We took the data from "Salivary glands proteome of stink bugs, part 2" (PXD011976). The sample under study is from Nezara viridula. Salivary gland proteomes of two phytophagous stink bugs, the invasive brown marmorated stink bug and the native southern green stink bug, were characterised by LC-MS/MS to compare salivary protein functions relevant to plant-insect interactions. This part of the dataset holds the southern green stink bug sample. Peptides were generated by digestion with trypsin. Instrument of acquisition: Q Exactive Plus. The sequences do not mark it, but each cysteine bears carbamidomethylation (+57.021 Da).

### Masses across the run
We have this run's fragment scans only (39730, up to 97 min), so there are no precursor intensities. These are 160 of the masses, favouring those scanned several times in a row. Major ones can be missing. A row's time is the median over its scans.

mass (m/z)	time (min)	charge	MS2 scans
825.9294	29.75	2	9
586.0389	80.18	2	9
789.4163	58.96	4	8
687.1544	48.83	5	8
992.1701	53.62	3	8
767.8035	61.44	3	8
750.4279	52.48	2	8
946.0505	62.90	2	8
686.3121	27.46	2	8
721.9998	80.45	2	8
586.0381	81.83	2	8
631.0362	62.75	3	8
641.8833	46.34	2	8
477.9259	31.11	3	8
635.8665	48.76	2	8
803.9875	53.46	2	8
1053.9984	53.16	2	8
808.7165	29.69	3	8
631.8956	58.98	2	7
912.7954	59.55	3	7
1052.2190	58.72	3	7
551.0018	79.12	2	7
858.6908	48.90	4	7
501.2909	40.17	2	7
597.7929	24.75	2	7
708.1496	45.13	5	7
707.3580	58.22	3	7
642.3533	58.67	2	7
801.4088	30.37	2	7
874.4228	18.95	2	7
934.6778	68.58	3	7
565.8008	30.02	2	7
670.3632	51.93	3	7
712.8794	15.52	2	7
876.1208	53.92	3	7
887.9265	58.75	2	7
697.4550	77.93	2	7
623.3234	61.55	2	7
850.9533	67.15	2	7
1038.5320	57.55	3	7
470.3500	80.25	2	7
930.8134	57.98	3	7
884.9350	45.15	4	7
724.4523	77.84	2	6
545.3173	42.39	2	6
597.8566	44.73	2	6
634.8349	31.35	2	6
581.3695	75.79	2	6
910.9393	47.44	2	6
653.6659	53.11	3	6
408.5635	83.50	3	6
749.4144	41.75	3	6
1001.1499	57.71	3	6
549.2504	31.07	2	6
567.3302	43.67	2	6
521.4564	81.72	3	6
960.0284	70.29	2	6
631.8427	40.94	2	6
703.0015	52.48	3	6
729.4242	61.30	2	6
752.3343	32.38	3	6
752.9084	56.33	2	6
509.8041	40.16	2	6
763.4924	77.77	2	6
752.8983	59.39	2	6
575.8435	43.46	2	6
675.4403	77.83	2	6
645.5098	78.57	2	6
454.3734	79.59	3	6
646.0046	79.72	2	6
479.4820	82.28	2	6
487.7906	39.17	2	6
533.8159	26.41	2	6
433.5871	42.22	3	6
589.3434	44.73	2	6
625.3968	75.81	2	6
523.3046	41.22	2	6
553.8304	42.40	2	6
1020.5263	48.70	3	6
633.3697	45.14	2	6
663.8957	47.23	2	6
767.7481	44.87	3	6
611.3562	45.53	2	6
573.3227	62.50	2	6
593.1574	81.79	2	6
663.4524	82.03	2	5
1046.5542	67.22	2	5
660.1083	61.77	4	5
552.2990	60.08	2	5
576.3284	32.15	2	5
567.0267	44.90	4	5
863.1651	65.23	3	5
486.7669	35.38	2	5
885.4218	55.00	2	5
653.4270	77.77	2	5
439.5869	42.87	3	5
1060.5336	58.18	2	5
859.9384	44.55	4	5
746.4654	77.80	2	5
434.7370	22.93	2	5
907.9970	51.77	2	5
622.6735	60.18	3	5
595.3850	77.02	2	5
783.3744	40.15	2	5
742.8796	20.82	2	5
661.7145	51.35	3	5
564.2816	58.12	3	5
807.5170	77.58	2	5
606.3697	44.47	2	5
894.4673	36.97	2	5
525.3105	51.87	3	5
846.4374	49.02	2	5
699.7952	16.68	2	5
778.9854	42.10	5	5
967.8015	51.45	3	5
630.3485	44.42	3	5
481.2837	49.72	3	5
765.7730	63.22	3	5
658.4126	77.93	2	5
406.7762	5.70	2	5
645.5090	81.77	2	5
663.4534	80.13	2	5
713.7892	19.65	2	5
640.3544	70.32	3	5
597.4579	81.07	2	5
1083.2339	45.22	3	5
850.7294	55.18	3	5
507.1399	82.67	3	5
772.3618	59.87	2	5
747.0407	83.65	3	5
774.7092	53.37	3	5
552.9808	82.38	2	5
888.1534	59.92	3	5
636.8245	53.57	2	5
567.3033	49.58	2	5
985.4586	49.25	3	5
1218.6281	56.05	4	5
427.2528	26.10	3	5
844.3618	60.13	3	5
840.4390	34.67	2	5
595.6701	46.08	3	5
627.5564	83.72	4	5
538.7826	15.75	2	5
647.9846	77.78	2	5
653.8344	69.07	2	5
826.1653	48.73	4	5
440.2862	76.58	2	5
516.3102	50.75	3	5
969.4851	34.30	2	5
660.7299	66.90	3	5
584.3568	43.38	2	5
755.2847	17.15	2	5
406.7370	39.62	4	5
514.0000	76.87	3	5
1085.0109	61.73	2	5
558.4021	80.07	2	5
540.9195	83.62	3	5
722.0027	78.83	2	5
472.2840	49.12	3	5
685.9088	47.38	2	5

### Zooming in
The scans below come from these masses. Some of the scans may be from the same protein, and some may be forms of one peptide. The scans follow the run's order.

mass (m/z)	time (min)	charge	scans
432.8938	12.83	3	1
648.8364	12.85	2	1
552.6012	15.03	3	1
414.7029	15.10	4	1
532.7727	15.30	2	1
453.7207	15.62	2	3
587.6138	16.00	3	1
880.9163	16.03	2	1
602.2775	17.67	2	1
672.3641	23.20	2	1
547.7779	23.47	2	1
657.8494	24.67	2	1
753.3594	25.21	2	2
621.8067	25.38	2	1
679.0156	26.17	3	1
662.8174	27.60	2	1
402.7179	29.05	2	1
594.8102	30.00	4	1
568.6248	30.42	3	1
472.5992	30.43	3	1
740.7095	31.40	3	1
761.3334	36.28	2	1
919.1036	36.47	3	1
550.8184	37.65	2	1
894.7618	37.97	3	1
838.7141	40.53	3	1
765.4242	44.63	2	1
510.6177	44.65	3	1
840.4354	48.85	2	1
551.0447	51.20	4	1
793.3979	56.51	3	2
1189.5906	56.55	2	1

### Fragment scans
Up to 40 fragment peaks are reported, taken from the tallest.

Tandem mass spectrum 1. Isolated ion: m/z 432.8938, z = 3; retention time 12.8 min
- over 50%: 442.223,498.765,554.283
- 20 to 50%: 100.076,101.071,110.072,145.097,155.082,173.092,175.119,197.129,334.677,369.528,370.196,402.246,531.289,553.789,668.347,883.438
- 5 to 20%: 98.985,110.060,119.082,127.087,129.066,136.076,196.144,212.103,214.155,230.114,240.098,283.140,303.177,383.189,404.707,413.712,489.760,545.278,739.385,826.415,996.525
Rank 1: ATQLGSAHEVQR (prob. 99%)
From: Spectrin alpha chain (NEZAVI_LOCUS11186, A0A9P0HHY6)
Marked peaks:
* 101.07 = immonium Q
* 110.07 = immonium H
* 145.10 = a2
* 155.08 = b2-H2O
* 173.09 = b2
* 175.12 = y1
* 212.10 = int(TQ-H2O)
* 230.11 = int(TQ)
* 283.14 = b3-H2O
* 303.18 = y2
* 334.68 = y5++
* 370.20 = y6++
* 402.25 = y3
* 404.71 = y7-H2O++
* 413.71 = y7++
* 442.22 = y8++
* 489.76 = y9-H2O++
* 498.77 = y9++
* 531.29 = y4
* 553.79 = y10-H2O++
* 554.28 = y10-NH3++
* 668.35 = y5
* 739.39 = y6
* 826.42 = y7
* 883.44 = y8
* 996.53 = y9

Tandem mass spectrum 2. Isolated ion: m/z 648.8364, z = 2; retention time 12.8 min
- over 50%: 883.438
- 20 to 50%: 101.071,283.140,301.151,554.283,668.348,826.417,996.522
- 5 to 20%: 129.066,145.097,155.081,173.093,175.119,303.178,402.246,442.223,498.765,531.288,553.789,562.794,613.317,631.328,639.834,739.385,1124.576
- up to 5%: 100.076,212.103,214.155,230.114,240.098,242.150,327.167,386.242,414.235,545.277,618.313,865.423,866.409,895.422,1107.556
The same neutral mass as scan 1, in a different charge state and at about the same time. Recurring here: scan 1's y4, y5, y6, y7, y8, y8++, y9 and y9++.
Rank 1: ATQLGSAHEVQR (prob. 99%)
From: Spectrin alpha chain (NEZAVI_LOCUS11186, A0A9P0HHY6)
Marked peaks:
* 101.07 = immonium Q
* 145.10 = a2
* 155.08 = b2-H2O
* 173.09 = b2
* 175.12 = y1
* 212.10 = int(TQ-H2O)
* 214.16 = int(QL-CO)
* 230.11 = int(TQ)
* 242.15 = int(QL)
* 283.14 = b3-H2O
* 301.15 = b3
* 303.18 = y2
* 386.24 = a4
* 402.25 = y3
* 414.24 = b4
* 442.22 = y8++
* 498.77 = y9++
* 531.29 = y4
* 553.79 = y10-H2O++
* 554.28 = y10-NH3++
* 562.79 = y10++
* 613.32 = y11++
* 639.83 = prec-H2O++
* 668.35 = y5
* 739.39 = y6
* 826.42 = y7
* 865.42 = y8-H2O
* 866.41 = y8-NH3
* 883.44 = y8
* 895.42 = b9
* 996.52 = y9
* 1107.56 = y10-NH3
* 1124.58 = y10

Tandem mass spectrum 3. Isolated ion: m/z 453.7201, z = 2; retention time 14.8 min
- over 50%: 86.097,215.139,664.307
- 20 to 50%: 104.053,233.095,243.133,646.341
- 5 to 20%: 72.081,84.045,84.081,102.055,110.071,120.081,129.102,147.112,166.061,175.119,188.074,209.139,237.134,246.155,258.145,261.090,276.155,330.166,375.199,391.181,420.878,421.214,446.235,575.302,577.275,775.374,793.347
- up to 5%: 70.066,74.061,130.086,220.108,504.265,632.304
Rank 1: LESMAEAR (prob. 99%)
From: Spectrin alpha chain (NEZAVI_LOCUS11186, A0A9P0HHY6)
Marked peaks:
* 84.05 = immonium E-H2O
* 86.10 = immonium L/I
* 102.06 = immonium E
* 104.05 = immonium M
* 175.12 = y1
* 215.14 = a2
* 243.13 = b2
* 246.16 = y2
* 330.17 = b3
* 375.20 = y3
* 446.24 = y4
* 577.28 = y5
* 664.31 = y6
* 793.35 = y7

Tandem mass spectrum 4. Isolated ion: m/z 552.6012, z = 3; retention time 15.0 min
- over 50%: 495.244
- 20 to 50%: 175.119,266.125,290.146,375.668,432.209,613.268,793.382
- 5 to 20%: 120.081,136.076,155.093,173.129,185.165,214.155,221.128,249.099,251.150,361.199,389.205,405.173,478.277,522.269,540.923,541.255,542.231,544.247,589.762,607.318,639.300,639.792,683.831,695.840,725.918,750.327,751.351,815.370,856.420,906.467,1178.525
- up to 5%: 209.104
Rank 1: HQLVEADIHAHDDR (prob. 99%)
From: Spectrin alpha chain (NEZAVI_LOCUS11186, A0A9P0HHY6)
Marked peaks:
* 175.12 = y1
* 209.10 = int(HA)
* 249.10 = b2-NH3
* 251.15 = int(IH)
* 266.13 = b2
* 290.15 = y2
* 361.20 = b3-H2O
* 375.67 = y6++
* 405.17 = y3
* 432.21 = y7++
* 478.28 = b4
* 522.27 = b9++
* 542.23 = y4
* 589.76 = y10++
* 607.32 = b5
* 613.27 = y5
* 639.30 = y11++
* 683.83 = b12++
* 695.84 = y12++
* 750.33 = y6
* 751.35 = y13-NH3++
* 793.38 = b7
* 906.47 = b8
* 1178.53 = y10

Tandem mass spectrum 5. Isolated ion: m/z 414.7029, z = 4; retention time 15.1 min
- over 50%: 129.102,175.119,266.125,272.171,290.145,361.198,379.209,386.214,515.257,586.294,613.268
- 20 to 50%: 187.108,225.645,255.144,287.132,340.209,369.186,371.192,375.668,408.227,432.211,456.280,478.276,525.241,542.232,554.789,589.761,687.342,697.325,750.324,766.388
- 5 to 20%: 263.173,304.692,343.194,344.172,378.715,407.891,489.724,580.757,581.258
Same neutral mass as scan 4, at another charge and at about the same time. The peaks in common include scan 4's y1, y2, y4, y5, y6, y6++, y7++ and y10++.
Rank 1: HQLVEADIHAHDDR (prob. 99%)
From: Spectrin alpha chain (NEZAVI_LOCUS11186, A0A9P0HHY6)
Marked peaks:
* 175.12 = y1
* 266.13 = b2
* 290.15 = y2
* 361.20 = b3-H2O
* 375.67 = y6++
* 379.21 = b3
* 432.21 = y7++
* 478.28 = b4
* 489.72 = y8++
* 525.24 = y9++
* 542.23 = y4
* 580.76 = y10-H2O++
* 581.26 = y10-H2O++ 13C
* 589.76 = y10++
* 613.27 = y5
* 750.32 = y6
Looks chimeric with: LKDVPTAENPR, charge 3, m/z 413.89; its peaks: y2 272.17, y3 386.21, b4 456.28, y4 515.26, y5 586.29, y6 687.34

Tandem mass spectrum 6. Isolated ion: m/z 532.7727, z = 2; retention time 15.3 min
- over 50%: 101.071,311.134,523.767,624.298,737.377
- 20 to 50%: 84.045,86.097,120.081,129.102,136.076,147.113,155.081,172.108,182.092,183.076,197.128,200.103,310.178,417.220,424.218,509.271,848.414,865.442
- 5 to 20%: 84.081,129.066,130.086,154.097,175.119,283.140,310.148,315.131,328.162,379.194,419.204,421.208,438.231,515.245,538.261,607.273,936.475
Rank 1: QAQIDAQYK (prob. 99%)
From: Spectrin alpha chain (NEZAVI_LOCUS11186, A0A9P0HHY6)
Marked peaks:
* 84.05 = immonium Q-NH3
* 84.08 = immonium K-NH3
* 86.10 = immonium L/I
* 101.07 = a1
* 129.10 = y1-H2O
* 130.09 = y1-NH3
* 136.08 = immonium Y
* 147.11 = y1
* 172.11 = a2
* 182.09 = b2-H2O
* 183.08 = b2-NH3
* 200.10 = b2
* 310.15 = b3-H2O
* 310.18 = y2
* 311.13 = b3-NH3
* 315.13 = int(DAQ)
* 328.16 = b3
* 421.21 = y3-NH3
* 424.22 = b4-NH3
* 438.23 = y3
* 509.27 = y4
* 523.77 = prec-H2O++
* 538.26 = b5-H2O
* 607.27 = y5-NH3
* 624.30 = y5
* 737.38 = y6
* 848.41 = y7-NH3
* 865.44 = y7
* 936.48 = y8

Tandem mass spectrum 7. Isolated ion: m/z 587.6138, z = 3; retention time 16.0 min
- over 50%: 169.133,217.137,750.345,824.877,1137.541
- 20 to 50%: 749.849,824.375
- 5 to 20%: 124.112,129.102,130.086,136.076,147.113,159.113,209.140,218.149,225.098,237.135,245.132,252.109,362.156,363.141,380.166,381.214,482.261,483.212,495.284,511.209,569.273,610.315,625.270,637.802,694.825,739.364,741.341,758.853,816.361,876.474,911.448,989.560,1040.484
Rank 1: LMQNHPETAEQTYAK (prob. 99%)
From: Spectrin alpha chain (NEZAVI_LOCUS11186, A0A9P0HHY6)
Marked peaks:
* 129.10 = y1-H2O
* 130.09 = y1-NH3
* 136.08 = immonium Y
* 147.11 = y1
* 217.14 = a2
* 218.15 = y2
* 245.13 = b2
* 252.11 = int(NH)
* 380.17 = int(QNH)
* 381.21 = y3
* 482.26 = y4
* 511.21 = int(MQNH)
* 569.27 = y10++
* 610.32 = y5
* 637.80 = y11++
* 694.83 = y12++
* 739.36 = y6
* 749.85 = y13-H2O++
* 750.35 = y13-NH3++
* 758.85 = y13++
* 824.38 = y14++
* 824.88 = y14++ 13C
* 911.45 = y8
* 1040.48 = y9
* 1137.54 = y10

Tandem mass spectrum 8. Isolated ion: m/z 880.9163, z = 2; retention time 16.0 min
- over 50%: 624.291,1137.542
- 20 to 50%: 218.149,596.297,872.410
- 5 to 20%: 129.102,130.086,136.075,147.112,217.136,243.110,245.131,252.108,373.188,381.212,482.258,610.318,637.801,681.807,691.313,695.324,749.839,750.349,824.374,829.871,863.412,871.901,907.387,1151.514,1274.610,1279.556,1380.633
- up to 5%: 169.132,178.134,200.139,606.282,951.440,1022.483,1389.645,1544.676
The same neutral mass as scan 7, at another charge and at about the same time. Shared peaks include that scan's y1, y2, y3, y4, y5, y10, y11++ and y14++.
Rank 1: LMQNHPETAEQTYAK (prob. 99%)
From: Spectrin alpha chain (NEZAVI_LOCUS11186, A0A9P0HHY6)
Marked peaks:
* 129.10 = y1-H2O
* 130.09 = y1-NH3
* 136.08 = immonium Y
* 147.11 = y1
* 200.14 = y2-H2O
* 217.14 = a2
* 218.15 = y2
* 243.11 = int(QN)
* 245.13 = b2
* 252.11 = int(NH)
* 373.19 = b3
* 381.21 = y3
* 482.26 = y4
* 596.30 = a5
* 606.28 = b5-H2O
* 610.32 = y5
* 624.29 = b5
* 637.80 = y11++
* 681.81 = b12-H2O++
* 749.84 = y13-H2O++
* 750.35 = y13-NH3++
* 824.37 = y14++
* 871.90 = prec-H2O++
* 872.41 = prec-NH3++
* 951.44 = b8
* 1022.48 = b9
* 1137.54 = y10
* 1151.51 = b10
* 1274.61 = y11
* 1279.56 = b11
* 1380.63 = b12

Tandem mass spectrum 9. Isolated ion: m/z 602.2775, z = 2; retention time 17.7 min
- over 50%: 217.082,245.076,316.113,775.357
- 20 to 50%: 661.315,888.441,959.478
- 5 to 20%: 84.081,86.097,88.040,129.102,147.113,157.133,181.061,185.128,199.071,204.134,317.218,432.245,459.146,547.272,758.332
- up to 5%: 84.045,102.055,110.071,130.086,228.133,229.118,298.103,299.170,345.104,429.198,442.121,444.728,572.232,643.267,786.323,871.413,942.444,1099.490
Rank 1: DEALNNDDLGK (prob. 99%)
From: Spectrin alpha chain (NEZAVI_LOCUS11186, A0A9P0HHY6)
Marked peaks:
* 84.05 = immonium E-H2O
* 84.08 = immonium K-NH3
* 86.10 = immonium L/I
* 88.04 = a1
* 102.06 = immonium E
* 129.10 = y1-H2O
* 130.09 = y1-NH3
* 147.11 = y1
* 157.13 = int(AL-CO)
* 185.13 = int(AL)
* 204.13 = y2
* 217.08 = a2
* 228.13 = int(LN)
* 229.12 = int(DL)
* 245.08 = b2
* 298.10 = b3-H2O
* 299.17 = int(ALN)
* 316.11 = b3
* 317.22 = y3
* 345.10 = int(NDD)
* 429.20 = b4
* 432.25 = y4
* 444.73 = y8++
* 459.15 = int(NNDD)
* 547.27 = y5
* 661.32 = y6
* 758.33 = y7-NH3
* 775.36 = y7
* 871.41 = y8-NH3
* 888.44 = y8
* 942.44 = y9-NH3
* 959.48 = y9

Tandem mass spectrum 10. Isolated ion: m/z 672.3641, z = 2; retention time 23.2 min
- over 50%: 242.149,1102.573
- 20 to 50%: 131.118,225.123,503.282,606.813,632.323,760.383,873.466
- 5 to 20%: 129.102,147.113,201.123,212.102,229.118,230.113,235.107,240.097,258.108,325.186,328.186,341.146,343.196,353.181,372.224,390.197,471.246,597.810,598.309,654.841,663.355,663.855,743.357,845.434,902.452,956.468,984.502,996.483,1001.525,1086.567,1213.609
Rank 1: IQTQLQELNEK (prob. 99%)
From: Spectrin alpha chain (NEZAVI_LOCUS11186, A0A9P0HHY6)
Marked peaks:
* 129.10 = y1-H2O
* 147.11 = y1
* 212.10 = int(QT-H2O)
* 225.12 = b2-NH3
* 230.11 = int(QT)
* 240.10 = int(QE-H2O)
* 242.15 = b2
* 258.11 = int(QE)
* 325.19 = b3-H2O
* 343.20 = b3
* 390.20 = y3
* 503.28 = y4
* 606.81 = y10-H2O++
* 632.32 = y5
* 663.36 = prec-H2O++
* 663.86 = prec-H2O++ 13C
* 743.36 = y6-NH3
* 760.38 = y6
* 873.47 = y7
* 984.50 = y8-NH3
* 1001.53 = y8
* 1102.57 = y9
* 1213.61 = y10-NH3

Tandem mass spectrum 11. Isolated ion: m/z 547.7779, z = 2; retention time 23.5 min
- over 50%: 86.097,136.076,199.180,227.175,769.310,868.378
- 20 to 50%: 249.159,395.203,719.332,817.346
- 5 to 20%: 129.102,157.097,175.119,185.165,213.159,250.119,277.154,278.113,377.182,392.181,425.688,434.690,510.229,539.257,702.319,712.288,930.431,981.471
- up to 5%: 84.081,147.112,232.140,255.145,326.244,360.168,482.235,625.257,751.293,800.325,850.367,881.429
Rank 1: LLVGSDDYGR (prob. 99%)
From: Spectrin alpha chain (NEZAVI_LOCUS11186, A0A9P0HHY6)
Marked peaks:
* 86.10 = immonium L/I
* 129.10 = int(VG-CO)
* 136.08 = immonium Y
* 157.10 = int(VG)
* 175.12 = y1
* 185.17 = int(LV-CO)
* 199.18 = a2
* 213.16 = int(LV)
* 227.18 = b2
* 232.14 = y2
* 326.24 = b3
* 395.20 = y3
* 425.69 = y8-H2O++
* 434.69 = y8++
* 510.23 = y4
* 625.26 = y5
* 712.29 = y6
* 751.29 = y7-H2O
* 769.31 = y7
* 850.37 = y8-H2O
* 868.38 = y8
* 981.47 = y9
Looks chimeric with: YLDYGGYSR, charge 2, m/z 547.25; its peaks: b2 277.15, b3 392.18, y4 482.24, y5 539.26, y6 702.32, y7 817.35, y8 930.43

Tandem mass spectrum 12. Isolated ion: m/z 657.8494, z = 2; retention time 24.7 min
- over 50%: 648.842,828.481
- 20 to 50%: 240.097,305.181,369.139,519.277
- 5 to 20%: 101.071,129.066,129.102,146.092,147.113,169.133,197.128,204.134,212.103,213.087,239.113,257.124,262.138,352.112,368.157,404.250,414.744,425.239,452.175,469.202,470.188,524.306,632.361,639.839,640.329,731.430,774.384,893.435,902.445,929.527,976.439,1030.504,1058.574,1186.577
Rank 1: QQETPVIDVTGK (prob. 99%)
From: Spectrin alpha chain (NEZAVI_LOCUS11186, A0A9P0HHY6)
Marked peaks:
* 101.07 = a1
* 129.10 = y1-H2O
* 147.11 = y1
* 169.13 = int(PV-CO)
* 197.13 = int(PV)
* 204.13 = y2
* 239.11 = b2-H2O
* 240.10 = b2-NH3
* 257.12 = b2
* 305.18 = y3
* 368.16 = b3-H2O
* 369.14 = b3-NH3
* 404.25 = y4
* 414.74 = y8++
* 425.24 = int(PVID)
* 469.20 = b4-H2O
* 470.19 = b4-NH3
* 519.28 = y5
* 524.31 = int(PVIDV)
* 632.36 = y6
* 648.84 = prec-H2O++
* 731.43 = y7
* 828.48 = y8
* 893.44 = b8-H2O
* 929.53 = y9
* 1058.57 = y10

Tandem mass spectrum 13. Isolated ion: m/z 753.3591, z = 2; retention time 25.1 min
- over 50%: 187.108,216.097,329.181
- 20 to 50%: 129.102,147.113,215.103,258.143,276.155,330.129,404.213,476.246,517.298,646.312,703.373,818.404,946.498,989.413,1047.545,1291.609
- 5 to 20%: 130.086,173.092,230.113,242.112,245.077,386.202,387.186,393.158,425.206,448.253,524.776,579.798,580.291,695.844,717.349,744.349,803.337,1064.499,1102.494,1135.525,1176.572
Rank 1: DVDETKDWIQEK (prob. 99%)
From: Spectrin alpha chain (NEZAVI_LOCUS11186, A0A9P0HHY6)
Marked peaks:
* 129.10 = y1-H2O
* 130.09 = y1-NH3
* 147.11 = y1
* 187.11 = a2
* 215.10 = b2
* 245.08 = int(DE)
* 258.14 = y2-H2O
* 276.16 = y2
* 330.13 = b3
* 386.20 = y3-H2O
* 387.19 = y3-NH3
* 404.21 = y3
* 517.30 = y4
* 579.80 = y9-H2O++
* 646.31 = y10++
* 695.84 = y11++
* 703.37 = y5
* 744.35 = prec-H2O++
* 803.34 = b7
* 818.40 = y6
* 946.50 = y7
* 989.41 = b8
* 1047.55 = y8
* 1102.49 = b9
* 1291.61 = y10

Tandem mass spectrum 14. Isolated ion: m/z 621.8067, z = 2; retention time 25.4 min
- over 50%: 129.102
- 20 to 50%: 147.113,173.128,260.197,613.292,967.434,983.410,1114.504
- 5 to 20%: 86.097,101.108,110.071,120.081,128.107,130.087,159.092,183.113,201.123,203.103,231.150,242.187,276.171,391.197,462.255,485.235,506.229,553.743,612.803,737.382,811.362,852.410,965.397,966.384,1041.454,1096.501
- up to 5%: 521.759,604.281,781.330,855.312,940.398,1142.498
Rank 1: KFDDFQSDLK (prob. 99%)
From: Spectrin alpha chain (NEZAVI_LOCUS11186, A0A9P0HHY6)
Marked peaks:
* 86.10 = immonium L/I
* 101.11 = a1
* 120.08 = immonium F
* 129.10 = y1-H2O
* 130.09 = y1-NH3
* 147.11 = y1
* 242.19 = y2-H2O
* 260.20 = y2
* 276.17 = b2
* 391.20 = b3
* 462.26 = y4
* 506.23 = b4
* 612.80 = prec-H2O++
* 613.29 = prec-NH3++
* 737.38 = y6
* 852.41 = y7
* 965.40 = b8-H2O
* 966.38 = b8-NH3
* 967.43 = y8
* 983.41 = b8
* 1096.50 = b9
* 1114.50 = y9
Looks chimeric with: VTTEYYHSEL, charge 2, m/z 621.29; its peaks: b2 201.12, y4 485.24, y6 811.36, y7 940.40, y8 1041.45, y9 1142.50

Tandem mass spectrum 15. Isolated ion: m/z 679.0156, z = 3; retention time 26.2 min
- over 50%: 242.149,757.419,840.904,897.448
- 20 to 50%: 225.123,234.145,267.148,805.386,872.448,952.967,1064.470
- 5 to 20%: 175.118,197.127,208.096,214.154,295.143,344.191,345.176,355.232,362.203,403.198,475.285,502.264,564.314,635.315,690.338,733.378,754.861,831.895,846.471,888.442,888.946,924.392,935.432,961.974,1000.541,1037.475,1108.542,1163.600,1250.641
Rank 1: LQLATEESYKDPANIQSK (prob. 99%)
From: Spectrin alpha chain (NEZAVI_LOCUS11186, A0A9P0HHY6)
Marked peaks:
* 214.15 = a2
* 225.12 = b2-NH3
* 234.15 = y2
* 242.15 = b2
* 344.19 = y3-H2O
* 345.18 = y3-NH3
* 355.23 = b3
* 362.20 = y3
* 475.29 = y4
* 690.34 = y12++
* 754.86 = y13++
* 757.42 = y7
* 805.39 = y14++
* 831.90 = y15-H2O++
* 840.90 = y15++
* 872.45 = b8
* 888.44 = y16-H2O++
* 888.95 = y16-NH3++
* 897.45 = y16++
* 952.97 = y17-NH3++
* 1000.54 = y9
* 1163.60 = b10
* 1250.64 = y11

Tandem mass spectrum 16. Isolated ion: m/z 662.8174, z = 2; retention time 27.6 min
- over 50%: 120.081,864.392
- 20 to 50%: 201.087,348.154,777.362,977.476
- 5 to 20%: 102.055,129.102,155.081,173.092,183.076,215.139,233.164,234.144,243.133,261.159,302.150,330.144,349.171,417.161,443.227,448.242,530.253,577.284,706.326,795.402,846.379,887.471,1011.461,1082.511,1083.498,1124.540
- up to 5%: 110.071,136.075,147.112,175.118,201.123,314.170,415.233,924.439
Rank 1: EAFLSAEEVDSK (prob. 99%)
From: Spectrin alpha chain (NEZAVI_LOCUS11186, A0A9P0HHY6)
Marked peaks:
* 102.06 = a1
* 120.08 = immonium F
* 129.10 = y1-H2O
* 147.11 = y1
* 173.09 = a2
* 183.08 = b2-H2O
* 201.09 = b2
* 201.12 = int(LS)
* 233.16 = int(FL-CO)
* 234.14 = y2
* 261.16 = int(FL)
* 330.14 = b3-H2O
* 348.15 = b3
* 349.17 = y3
* 417.16 = int(SAEE)
* 443.23 = b4-H2O
* 448.24 = y4
* 577.28 = y5
* 706.33 = y6
* 777.36 = y7
* 846.38 = y8-H2O
* 864.39 = y8
* 977.48 = y9
* 1124.54 = y10

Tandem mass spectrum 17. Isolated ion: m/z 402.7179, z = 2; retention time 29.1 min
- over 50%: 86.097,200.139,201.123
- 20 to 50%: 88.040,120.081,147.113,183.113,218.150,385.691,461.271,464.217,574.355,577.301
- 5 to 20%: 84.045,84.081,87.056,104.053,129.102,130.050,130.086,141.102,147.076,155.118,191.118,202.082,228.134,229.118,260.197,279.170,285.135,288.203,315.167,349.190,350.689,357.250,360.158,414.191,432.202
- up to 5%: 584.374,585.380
Rank 1: NLLDMAK (prob. 99%)
From: Spectrin alpha chain (NEZAVI_LOCUS11186, A0A9P0HHY6)
Marked peaks:
* 84.08 = immonium K-NH3
* 86.10 = immonium L/I
* 87.06 = a1
* 88.04 = immonium D
* 104.05 = immonium M
* 129.10 = y1-H2O
* 130.09 = y1-NH3
* 147.11 = y1
* 200.14 = a2
* 201.12 = y2-NH3
* 218.15 = y2
* 228.13 = b2
* 229.12 = int(LD)
* 349.19 = y3
* 360.16 = int(LDM)
* 464.22 = y4
* 577.30 = y5

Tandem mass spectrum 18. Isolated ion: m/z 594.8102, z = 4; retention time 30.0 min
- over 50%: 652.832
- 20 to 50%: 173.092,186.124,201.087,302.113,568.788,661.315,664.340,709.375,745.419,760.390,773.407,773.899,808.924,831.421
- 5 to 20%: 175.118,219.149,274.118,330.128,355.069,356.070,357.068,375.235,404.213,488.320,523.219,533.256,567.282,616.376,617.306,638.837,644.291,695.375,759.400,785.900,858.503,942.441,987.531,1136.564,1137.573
Rank 1: RLEAELASHEPAIQAVQEAGEK (prob. 90%)
From: Spectrin alpha chain (NEZAVI_LOCUS11186, A0A9P0HHY6)
Marked peaks:
* 173.09 = int(EA-CO)
* 201.09 = int(EA)
* 330.13 = int(EAE)
* 404.21 = y4
* 533.26 = y5
* 568.79 = b10++
* 617.31 = b11++
* 644.29 = y6-NH3
* 652.83 = b12++
* 661.32 = y6
* 695.38 = b6-NH3
* 709.38 = b13++
* 760.39 = y7
* 773.41 = b14++
* 808.92 = b15++
* 831.42 = y8
* 942.44 = y9-NH3
* 1136.56 = b10

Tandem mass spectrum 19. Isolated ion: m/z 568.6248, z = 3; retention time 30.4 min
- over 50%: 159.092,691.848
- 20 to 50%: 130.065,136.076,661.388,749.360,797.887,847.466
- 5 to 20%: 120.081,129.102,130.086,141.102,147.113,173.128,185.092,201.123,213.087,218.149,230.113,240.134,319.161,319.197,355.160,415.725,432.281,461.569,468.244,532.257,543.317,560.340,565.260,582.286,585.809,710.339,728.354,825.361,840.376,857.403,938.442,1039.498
Rank 1: QKDINEEWTQLTAK (prob. 99%)
From: Spectrin alpha chain (NEZAVI_LOCUS11186, A0A9P0HHY6)
Marked peaks:
* 120.08 = b2-H2O++
* 129.10 = y1-H2O
* 130.09 = y1-NH3
* 147.11 = y1
* 159.09 = immonium W
* 201.12 = y2-NH3
* 218.15 = y2
* 230.11 = int(TQ)
* 240.13 = b2-NH3
* 319.20 = y3
* 355.16 = b3-NH3
* 415.73 = y7-NH3++
* 432.28 = y4
* 468.24 = b4-NH3
* 543.32 = y5-NH3
* 560.34 = y5
* 582.29 = b5-NH3
* 661.39 = y6
* 728.35 = b6
* 840.38 = b7-NH3
* 847.47 = y7
* 857.40 = b7

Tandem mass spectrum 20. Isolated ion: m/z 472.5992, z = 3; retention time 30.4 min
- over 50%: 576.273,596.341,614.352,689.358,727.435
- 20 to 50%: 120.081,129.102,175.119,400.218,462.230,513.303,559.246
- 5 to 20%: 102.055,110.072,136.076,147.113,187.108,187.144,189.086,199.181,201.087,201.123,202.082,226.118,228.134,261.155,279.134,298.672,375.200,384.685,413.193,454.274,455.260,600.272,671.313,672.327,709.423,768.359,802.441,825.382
Rank 1: KGDVLTLLNSNNK (prob. 99%)
From: Spectrin alpha chain (NEZAVI_LOCUS11186, A0A9P0HHY6)
Marked peaks:
* 129.10 = y1-H2O
* 147.11 = y1
* 202.08 = int(NS)
* 228.13 = int(LN)
* 261.16 = y2
* 298.67 = b6-H2O++
* 375.20 = y3
* 400.22 = b4
* 462.23 = y4
* 513.30 = b5
* 559.25 = y5-NH3
* 576.27 = y5
* 596.34 = b6-H2O
* 614.35 = b6
* 672.33 = y6-NH3
* 689.36 = y6
* 709.42 = b7-H2O
* 727.44 = b7
* 802.44 = y7

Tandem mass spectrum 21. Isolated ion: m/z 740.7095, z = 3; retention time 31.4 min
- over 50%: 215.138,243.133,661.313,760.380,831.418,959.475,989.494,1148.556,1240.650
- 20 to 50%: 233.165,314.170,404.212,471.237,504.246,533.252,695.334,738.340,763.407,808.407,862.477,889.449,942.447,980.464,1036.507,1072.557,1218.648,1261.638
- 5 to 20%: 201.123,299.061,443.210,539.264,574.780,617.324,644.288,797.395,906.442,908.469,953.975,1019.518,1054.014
Compared with scan 18, the neutral mass is about 156.11 Da lighter. Recurring here: scan 18's y4, y5, y6, y7 and y8. Moved by the same mass, divided by the ion's charge: scan 18's b10 to 980.46 (b9 here), b11++ to 539.26 (b10++ here), b12++ to 574.78 (b11++ here).
Rank 1: LEAELASHEPAIQAVQEAGEK (prob. 99%)
From: Spectrin alpha chain (NEZAVI_LOCUS11186, A0A9P0HHY6)
Marked peaks:
* 215.14 = a2
* 243.13 = b2
* 314.17 = b3
* 404.21 = y4
* 443.21 = b4
* 471.24 = y9-H2O++
* 533.25 = y5
* 539.26 = b10++
* 574.78 = b11++
* 644.29 = y6-NH3
* 661.31 = y6
* 760.38 = y7
* 797.40 = y15++
* 831.42 = y8
* 889.45 = y17++
* 942.45 = y9-NH3
* 953.98 = y18++
* 959.48 = y9
* 980.46 = b9
* 989.49 = y19++
* 1054.01 = y20++
* 1072.56 = y10
* 1148.56 = b11
* 1240.65 = y12
* 1261.64 = b12

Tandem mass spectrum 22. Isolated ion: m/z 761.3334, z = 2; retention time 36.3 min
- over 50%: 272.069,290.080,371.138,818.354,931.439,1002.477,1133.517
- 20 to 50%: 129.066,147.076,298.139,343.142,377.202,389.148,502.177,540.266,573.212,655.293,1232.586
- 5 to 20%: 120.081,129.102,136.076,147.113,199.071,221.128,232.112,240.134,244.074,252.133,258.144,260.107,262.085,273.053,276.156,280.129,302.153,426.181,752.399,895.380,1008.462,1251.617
Rank 1: ECVMALYDYTEK (prob. 99%)
From: Spectrin alpha chain (NEZAVI_LOCUS11186, A0A9P0HHY6)
Marked peaks:
* 129.10 = y1-H2O
* 136.08 = immonium Y
* 147.11 = y1
* 232.11 = int(CV-CO)
* 258.14 = y2-H2O
* 260.11 = int(CV)
* 262.09 = a2
* 272.07 = b2-H2O
* 276.16 = y2
* 290.08 = b2
* 302.15 = int(VMA)
* 371.14 = b3-H2O
* 377.20 = y3
* 389.15 = b3
* 502.18 = b4-H2O
* 540.27 = y4
* 573.21 = b5-H2O
* 655.29 = y5
* 818.35 = y6
* 931.44 = y7
* 1002.48 = y8
* 1133.52 = y9
* 1232.59 = y10

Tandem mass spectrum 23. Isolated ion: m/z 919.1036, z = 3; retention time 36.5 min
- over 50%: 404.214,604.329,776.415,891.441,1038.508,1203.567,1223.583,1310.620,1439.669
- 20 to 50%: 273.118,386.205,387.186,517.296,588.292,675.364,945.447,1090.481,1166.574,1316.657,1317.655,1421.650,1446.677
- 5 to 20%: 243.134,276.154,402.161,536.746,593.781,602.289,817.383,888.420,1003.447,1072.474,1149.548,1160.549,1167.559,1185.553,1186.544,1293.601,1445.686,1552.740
Rank 1: IKDMNSQADSLIESGQFDTASIQEK (prob. 99%)
From: Spectrin alpha chain (NEZAVI_LOCUS11186, A0A9P0HHY6)
Marked peaks:
* 243.13 = int(IE)
* 273.12 = int(SGQ)
* 276.15 = y2
* 386.21 = y3-H2O
* 387.19 = y3-NH3
* 402.16 = int(SQAD)
* 404.21 = y3
* 517.30 = y4
* 536.75 = b10-H2O++
* 593.78 = b11-NH3++
* 602.29 = b5
* 604.33 = y5
* 675.36 = y6
* 776.42 = y7
* 817.38 = b7
* 888.42 = b8
* 891.44 = y8
* 1003.45 = b9
* 1038.51 = y9
* 1072.47 = b10-H2O
* 1090.48 = b10
* 1149.55 = y10-NH3
* 1166.57 = y10
* 1167.56 = b22-H2O++
* 1185.55 = b11-H2O
* 1186.54 = b11-NH3
* 1203.57 = b11
* 1223.58 = y11
* 1293.60 = y12-NH3
* 1310.62 = y12
* 1316.66 = b12
* 1317.66 = b12 13C
* 1421.65 = y13-H2O
* 1439.67 = y13
* 1445.69 = b13
* 1446.68 = b13 13C
* 1552.74 = y14

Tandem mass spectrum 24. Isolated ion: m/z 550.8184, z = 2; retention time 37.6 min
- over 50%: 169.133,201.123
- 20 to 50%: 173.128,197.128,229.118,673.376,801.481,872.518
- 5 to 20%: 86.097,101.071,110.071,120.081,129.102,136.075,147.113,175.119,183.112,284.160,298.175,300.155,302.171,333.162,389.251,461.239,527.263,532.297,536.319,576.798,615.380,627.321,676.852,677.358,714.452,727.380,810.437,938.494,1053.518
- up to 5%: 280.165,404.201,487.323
Rank 1: DLASVQNLIK (prob. 99%)
From: Spectrin alpha chain (NEZAVI_LOCUS11186, A0A9P0HHY6)
Marked peaks:
* 86.10 = immonium L/I
* 101.07 = immonium Q
* 129.10 = y1-H2O
* 147.11 = y1
* 201.12 = a2
* 229.12 = b2
* 300.16 = b3
* 487.32 = y4
* 615.38 = y5
* 714.45 = y6
* 801.48 = y7
* 872.52 = y8

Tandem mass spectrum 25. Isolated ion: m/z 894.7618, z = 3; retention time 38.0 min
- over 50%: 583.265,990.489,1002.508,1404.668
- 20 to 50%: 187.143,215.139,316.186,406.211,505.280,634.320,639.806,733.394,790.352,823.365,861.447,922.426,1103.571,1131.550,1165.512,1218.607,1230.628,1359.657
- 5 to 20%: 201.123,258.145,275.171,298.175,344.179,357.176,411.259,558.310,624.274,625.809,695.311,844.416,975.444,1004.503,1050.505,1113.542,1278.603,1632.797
Rank 1: DKENHAQVQDIGEDLEQVEVMQK (prob. 99%)
From: Spectrin alpha chain (NEZAVI_LOCUS11186, A0A9P0HHY6)
Marked peaks:
* 258.15 = y2-NH3
* 275.17 = y2
* 357.18 = int(QDI)
* 406.21 = y3
* 505.28 = y4
* 583.27 = b10++
* 624.27 = b5
* 634.32 = y5
* 639.81 = b11++
* 695.31 = b6
* 733.39 = y6
* 790.35 = b14++
* 823.37 = b7
* 844.42 = y7-NH3
* 861.45 = y7
* 922.43 = b8
* 975.44 = b17++
* 990.49 = y8
* 1050.51 = b9
* 1103.57 = y9
* 1165.51 = b10
* 1218.61 = y10
* 1278.60 = b11
* 1404.67 = y12
Looks chimeric with: TITLEVEPSDTIENVK, charge 2, m/z 894.47; its peaks: b2 215.14, b3 316.19, b5 558.31, y9 1002.51, y10 1131.55, y12 1359.66

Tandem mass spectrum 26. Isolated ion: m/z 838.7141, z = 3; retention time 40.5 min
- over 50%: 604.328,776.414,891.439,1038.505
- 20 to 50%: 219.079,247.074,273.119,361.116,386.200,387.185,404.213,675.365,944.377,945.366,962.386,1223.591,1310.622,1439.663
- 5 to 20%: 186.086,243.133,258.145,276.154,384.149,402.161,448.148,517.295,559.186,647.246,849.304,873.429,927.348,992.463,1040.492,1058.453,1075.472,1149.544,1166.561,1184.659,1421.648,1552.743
Compared with scan 23, this peptide measures about 241.17 Da lighter. Shared peaks include scan 23's y7, y8, y9, y10, y11, y12, y13 and y14. Shifted by that mass: that scan's b5 to 361.12 (b3 here), b8 to 647.25 (b6 here), b10 to 849.30 (b8 here), b11 to 962.39 (b9 here), b12 to 1075.47 (b10 here).
Rank 1: DMNSQADSLIESGQFDTASIQEK (prob. 99%)
From: Spectrin alpha chain (NEZAVI_LOCUS11186, A0A9P0HHY6)
Marked peaks:
* 186.09 = int(GQ)
* 219.08 = a2
* 243.13 = int(IE)
* 247.07 = b2
* 258.15 = y2-H2O
* 273.12 = int(SGQ)
* 276.15 = y2
* 361.12 = b3
* 386.20 = y3-H2O
* 387.19 = y3-NH3
* 402.16 = int(SQAD)
* 404.21 = y3
* 448.15 = b4
* 517.30 = y4
* 559.19 = b5-NH3
* 604.33 = y5
* 647.25 = b6
* 675.37 = y6
* 776.41 = y7
* 849.30 = b8
* 873.43 = y8-H2O
* 891.44 = y8
* 944.38 = b9-H2O
* 945.37 = b9-NH3
* 962.39 = b9
* 1038.51 = y9
* 1058.45 = b10-NH3
* 1075.47 = b10
* 1149.54 = y10-NH3
* 1166.56 = y10
* 1223.59 = y11
* 1310.62 = y12
* 1421.65 = y13-H2O
* 1439.66 = y13
* 1552.74 = y14

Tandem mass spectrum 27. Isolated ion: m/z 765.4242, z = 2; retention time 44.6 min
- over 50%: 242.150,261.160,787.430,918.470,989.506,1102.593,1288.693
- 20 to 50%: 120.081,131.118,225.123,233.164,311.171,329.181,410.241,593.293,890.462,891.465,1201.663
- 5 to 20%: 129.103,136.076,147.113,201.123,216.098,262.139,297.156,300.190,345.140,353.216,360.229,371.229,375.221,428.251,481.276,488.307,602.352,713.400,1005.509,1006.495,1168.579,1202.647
Rank 1: IQSVLAMGQNLIDK (prob. 99%)
From: Spectrin alpha chain (NEZAVI_LOCUS11186, A0A9P0HHY6)
Marked peaks:
* 129.10 = y1-H2O
* 147.11 = y1
* 216.10 = int(QS)
* 225.12 = b2-NH3
* 242.15 = b2
* 262.14 = y2
* 300.19 = int(SVL)
* 311.17 = b3-H2O
* 329.18 = b3
* 371.23 = int(SVLA)
* 375.22 = y3
* 410.24 = b4-H2O
* 428.25 = b4
* 488.31 = y4
* 602.35 = y5
* 787.43 = y7
* 918.47 = y8
* 989.51 = y9
* 1102.59 = y10
* 1201.66 = y11
* 1288.69 = y12

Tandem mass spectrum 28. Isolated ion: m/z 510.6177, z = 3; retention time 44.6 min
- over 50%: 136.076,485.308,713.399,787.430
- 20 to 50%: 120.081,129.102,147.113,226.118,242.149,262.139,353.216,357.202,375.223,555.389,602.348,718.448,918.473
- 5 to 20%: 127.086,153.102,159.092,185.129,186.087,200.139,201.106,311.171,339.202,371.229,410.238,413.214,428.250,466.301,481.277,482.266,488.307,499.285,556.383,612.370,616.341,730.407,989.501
The same neutral mass as scan 27, in a different charge state and at about the same time. Recurring here: scan 27's y1, y2, y3, y4, y5, y7, y8 and y9.
Rank 1: IQSVLAMGQNLIDK (prob. 99%)
From: Spectrin alpha chain (NEZAVI_LOCUS11186, A0A9P0HHY6)
Marked peaks:
* 129.10 = y1-H2O
* 147.11 = y1
* 242.15 = b2
* 262.14 = y2
* 311.17 = b3-H2O
* 371.23 = int(SVLA)
* 375.22 = y3
* 410.24 = b4-H2O
* 413.21 = int(GQNL)
* 428.25 = b4
* 488.31 = y4
* 602.35 = y5
* 612.37 = b6
* 730.41 = y6
* 787.43 = y7
* 918.47 = y8
* 989.50 = y9
Looks chimeric with: KSIIIYVPMPQLK, charge 3, m/z 510.64; its peaks: y4 485.31, b5 555.39, y6 713.40, b6 718.45

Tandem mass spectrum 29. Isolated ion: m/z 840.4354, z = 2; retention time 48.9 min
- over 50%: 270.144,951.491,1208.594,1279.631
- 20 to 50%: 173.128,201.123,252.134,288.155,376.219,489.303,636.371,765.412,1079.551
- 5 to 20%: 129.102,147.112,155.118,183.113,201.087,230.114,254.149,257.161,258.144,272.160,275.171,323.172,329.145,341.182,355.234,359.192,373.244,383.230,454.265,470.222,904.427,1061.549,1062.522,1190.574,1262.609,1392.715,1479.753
Rank 1: LSSIAEQWEFLTQK (prob. 99%)
From: Spectrin alpha chain (NEZAVI_LOCUS11186, A0A9P0HHY6)
Marked peaks:
* 129.10 = y1-H2O
* 147.11 = y1
* 173.13 = a2
* 183.11 = b2-H2O
* 201.09 = int(AE)
* 201.12 = b2
* 230.11 = int(TQ)
* 254.15 = int(SIA-H2O)
* 257.16 = y2-H2O
* 258.14 = y2-NH3
* 270.14 = b3-H2O
* 272.16 = int(SIA)
* 275.17 = y2
* 288.16 = b3
* 329.15 = int(AEQ)
* 359.19 = y3-NH3
* 376.22 = y3
* 383.23 = b4-H2O
* 454.27 = b5-H2O
* 489.30 = y4
* 636.37 = y5
* 765.41 = y6
* 951.49 = y7
* 1061.55 = y8-H2O
* 1062.52 = y8-NH3
* 1079.55 = y8
* 1190.57 = y9-H2O
* 1208.59 = y9
* 1262.61 = y10-NH3
* 1279.63 = y10
* 1392.72 = y11
* 1479.75 = y12

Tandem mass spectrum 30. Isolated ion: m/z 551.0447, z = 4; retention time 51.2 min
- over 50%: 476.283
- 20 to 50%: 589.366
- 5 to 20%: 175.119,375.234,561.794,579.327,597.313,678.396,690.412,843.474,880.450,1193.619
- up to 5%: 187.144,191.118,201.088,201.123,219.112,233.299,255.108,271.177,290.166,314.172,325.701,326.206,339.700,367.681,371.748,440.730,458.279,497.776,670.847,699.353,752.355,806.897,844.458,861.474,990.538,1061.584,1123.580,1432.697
Rank 1: KHEALVSDLEAFGNTITSLR (prob. 99%)
From: Spectrin alpha chain (NEZAVI_LOCUS11186, A0A9P0HHY6)
Marked peaks:
* 175.12 = y1
* 191.12 = int(AF-CO)
* 201.09 = int(EA)
* 201.12 = int(SL)
* 219.11 = int(AF)
* 271.18 = y2-NH3
* 290.17 = b5++
* 314.17 = int(EAL)
* 339.70 = b6++
* 375.23 = y3
* 440.73 = b8++
* 458.28 = y4-H2O
* 476.28 = y4
* 561.79 = b10++
* 579.33 = b5
* 589.37 = y5
* 597.31 = b11++
* 670.85 = b12++
* 678.40 = b6
* 690.41 = y6
* 699.35 = b13++
* 806.90 = b15++
* 843.47 = y8-H2O
* 844.46 = y8-NH3
* 861.47 = y8
* 880.45 = b8
* 990.54 = y9-H2O
* 1061.58 = y10-H2O
* 1193.62 = b11

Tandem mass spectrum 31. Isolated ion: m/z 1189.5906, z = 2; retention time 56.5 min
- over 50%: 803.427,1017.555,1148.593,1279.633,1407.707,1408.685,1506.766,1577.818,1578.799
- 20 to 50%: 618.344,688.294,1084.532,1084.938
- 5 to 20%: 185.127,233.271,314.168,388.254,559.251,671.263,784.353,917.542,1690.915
Rank 1: LAEMNEIAVQMMTLGQTEAAVK (prob. 99%)
From: Spectrin alpha chain (NEZAVI_LOCUS11186, A0A9P0HHY6)
Marked peaks:
* 185.13 = b2
* 314.17 = b3
* 388.25 = y4
* 559.25 = b5
* 618.34 = y6
* 671.26 = b6-NH3
* 688.29 = b6
* 784.35 = b7-NH3
* 803.43 = y8
* 1017.56 = y10
* 1148.59 = y11
* 1279.63 = y12
* 1407.71 = y13
* 1506.77 = y14
* 1577.82 = y15

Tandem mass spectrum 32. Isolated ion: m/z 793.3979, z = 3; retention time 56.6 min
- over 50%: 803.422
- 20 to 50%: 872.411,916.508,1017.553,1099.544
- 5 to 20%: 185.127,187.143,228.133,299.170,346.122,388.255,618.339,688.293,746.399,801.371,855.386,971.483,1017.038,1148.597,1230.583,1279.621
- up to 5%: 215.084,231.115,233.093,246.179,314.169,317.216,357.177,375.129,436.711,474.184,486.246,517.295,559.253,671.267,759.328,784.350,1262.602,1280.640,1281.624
The same neutral mass as scan 31, at another charge and at about the same time. The peaks in common include that scan's b5, b6, y4, y6, y8, y10, y11 and y12.
Rank 1: LAEMNEIAVQMMTLGQTEAAVK (prob. 99%)
From: Spectrin alpha chain (NEZAVI_LOCUS11186, A0A9P0HHY6)
Marked peaks:
* 185.13 = b2
* 215.08 = int(MT-H2O)
* 228.13 = int(VQ)
* 233.09 = int(MT)
* 246.18 = y2
* 299.17 = int(AVQ)
* 314.17 = b3
* 317.22 = y3
* 357.18 = int(NEI)
* 375.13 = int(EMN)
* 388.26 = y4
* 517.30 = y5
* 559.25 = b5
* 618.34 = y6
* 671.27 = b6-NH3
* 688.29 = b6
* 746.40 = y7
* 784.35 = b7-NH3
* 801.37 = b7
* 803.42 = y8
* 855.39 = b8-NH3
* 872.41 = b8
* 916.51 = y9
* 971.48 = b9
* 1017.55 = y10
* 1099.54 = b10
* 1148.60 = y11
* 1230.58 = b11
* 1262.60 = y12-NH3
* 1279.62 = y12

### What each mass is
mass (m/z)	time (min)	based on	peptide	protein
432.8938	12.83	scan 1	ATQLGSAHEVQR	Spectrin alpha chain (A0A9P0HHY6)
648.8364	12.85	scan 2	ATQLGSAHEVQR	Spectrin alpha chain (A0A9P0HHY6)
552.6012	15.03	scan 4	HQLVEADIHAHDDR	Spectrin alpha chain (A0A9P0HHY6)
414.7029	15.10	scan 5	HQLVEADIHAHDDR	Spectrin alpha chain (A0A9P0HHY6)
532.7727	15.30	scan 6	QAQIDAQYK	Spectrin alpha chain (A0A9P0HHY6)
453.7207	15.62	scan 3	LESMAEAR	Spectrin alpha chain (A0A9P0HHY6)
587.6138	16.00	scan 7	LMQNHPETAEQTYAK	Spectrin alpha chain (A0A9P0HHY6)
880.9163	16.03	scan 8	LMQNHPETAEQTYAK	Spectrin alpha chain (A0A9P0HHY6)
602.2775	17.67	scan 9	DEALNNDDLGK	Spectrin alpha chain (A0A9P0HHY6)
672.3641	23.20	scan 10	IQTQLQELNEK	Spectrin alpha chain (A0A9P0HHY6)
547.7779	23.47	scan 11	LLVGSDDYGR	Spectrin alpha chain (A0A9P0HHY6)
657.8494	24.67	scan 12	QQETPVIDVTGK	Spectrin alpha chain (A0A9P0HHY6)
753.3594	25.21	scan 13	DVDETKDWIQEK	Spectrin alpha chain (A0A9P0HHY6)
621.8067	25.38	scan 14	KFDDFQSDLK	Spectrin alpha chain (A0A9P0HHY6)
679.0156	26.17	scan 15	LQLATEESYKDPANIQSK	Spectrin alpha chain (A0A9P0HHY6)
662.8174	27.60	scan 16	EAFLSAEEVDSK	Spectrin alpha chain (A0A9P0HHY6)
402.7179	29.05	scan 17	NLLDMAK	Spectrin alpha chain (A0A9P0HHY6)
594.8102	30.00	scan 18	RLEAELASHEPAIQAVQEAGEK	Spectrin alpha chain (A0A9P0HHY6)
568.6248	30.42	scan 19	QKDINEEWTQLTAK	Spectrin alpha chain (A0A9P0HHY6)
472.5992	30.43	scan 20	KGDVLTLLNSNNK	Spectrin alpha chain (A0A9P0HHY6)
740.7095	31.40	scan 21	LEAELASHEPAIQAVQEAGEK	Spectrin alpha chain (A0A9P0HHY6)
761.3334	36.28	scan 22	ECVMALYDYTEK	Spectrin alpha chain (A0A9P0HHY6)
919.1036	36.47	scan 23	IKDMNSQADSLIESGQFDTASIQEK	Spectrin alpha chain (A0A9P0HHY6)
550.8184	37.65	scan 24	DLASVQNLIK	Spectrin alpha chain (A0A9P0HHY6)
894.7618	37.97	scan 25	DKENHAQVQDIGEDLEQVEVMQK	Spectrin alpha chain (A0A9P0HHY6)
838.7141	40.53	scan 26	DMNSQADSLIESGQFDTASIQEK	Spectrin alpha chain (A0A9P0HHY6)
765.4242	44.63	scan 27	IQSVLAMGQNLIDK	Spectrin alpha chain (A0A9P0HHY6)
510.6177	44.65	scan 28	IQSVLAMGQNLIDK	Spectrin alpha chain (A0A9P0HHY6)
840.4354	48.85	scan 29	LSSIAEQWEFLTQK	Spectrin alpha chain (A0A9P0HHY6)
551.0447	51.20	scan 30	KHEALVSDLEAFGNTITSLR	Spectrin alpha chain (A0A9P0HHY6)
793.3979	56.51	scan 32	LAEMNEIAVQMMTLGQTEAAVK	Spectrin alpha chain (A0A9P0HHY6)
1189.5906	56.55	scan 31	LAEMNEIAVQMMTLGQTEAAVK	Spectrin alpha chain (A0A9P0HHY6)

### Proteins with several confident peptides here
- Scans 1, 2, 3, 4, 5, 6, 7, 8, 9, 10, 11, 12, 13, 14, 15, 16, 17, 18, 19, 20, 21, 22, 23, 24, 25, 26, 27, 28, 29, 30, 31 and 32: 27 peptides of Spectrin alpha chain (NEZAVI_LOCUS11186, A0A9P0HHY6). These scans cover residues 934-953, 961-984, 993-1005, 1048-1063, 1091-1123, 1129-1161, 1173-1184, 1188-1210, 1246-1274, 1367-1374, 1412-1423, 1518-1535, 1553-1566, 1580-1593, 1636-1645, 1647-1685, 1732-1741 and 1755-1776 of its 2422 residues.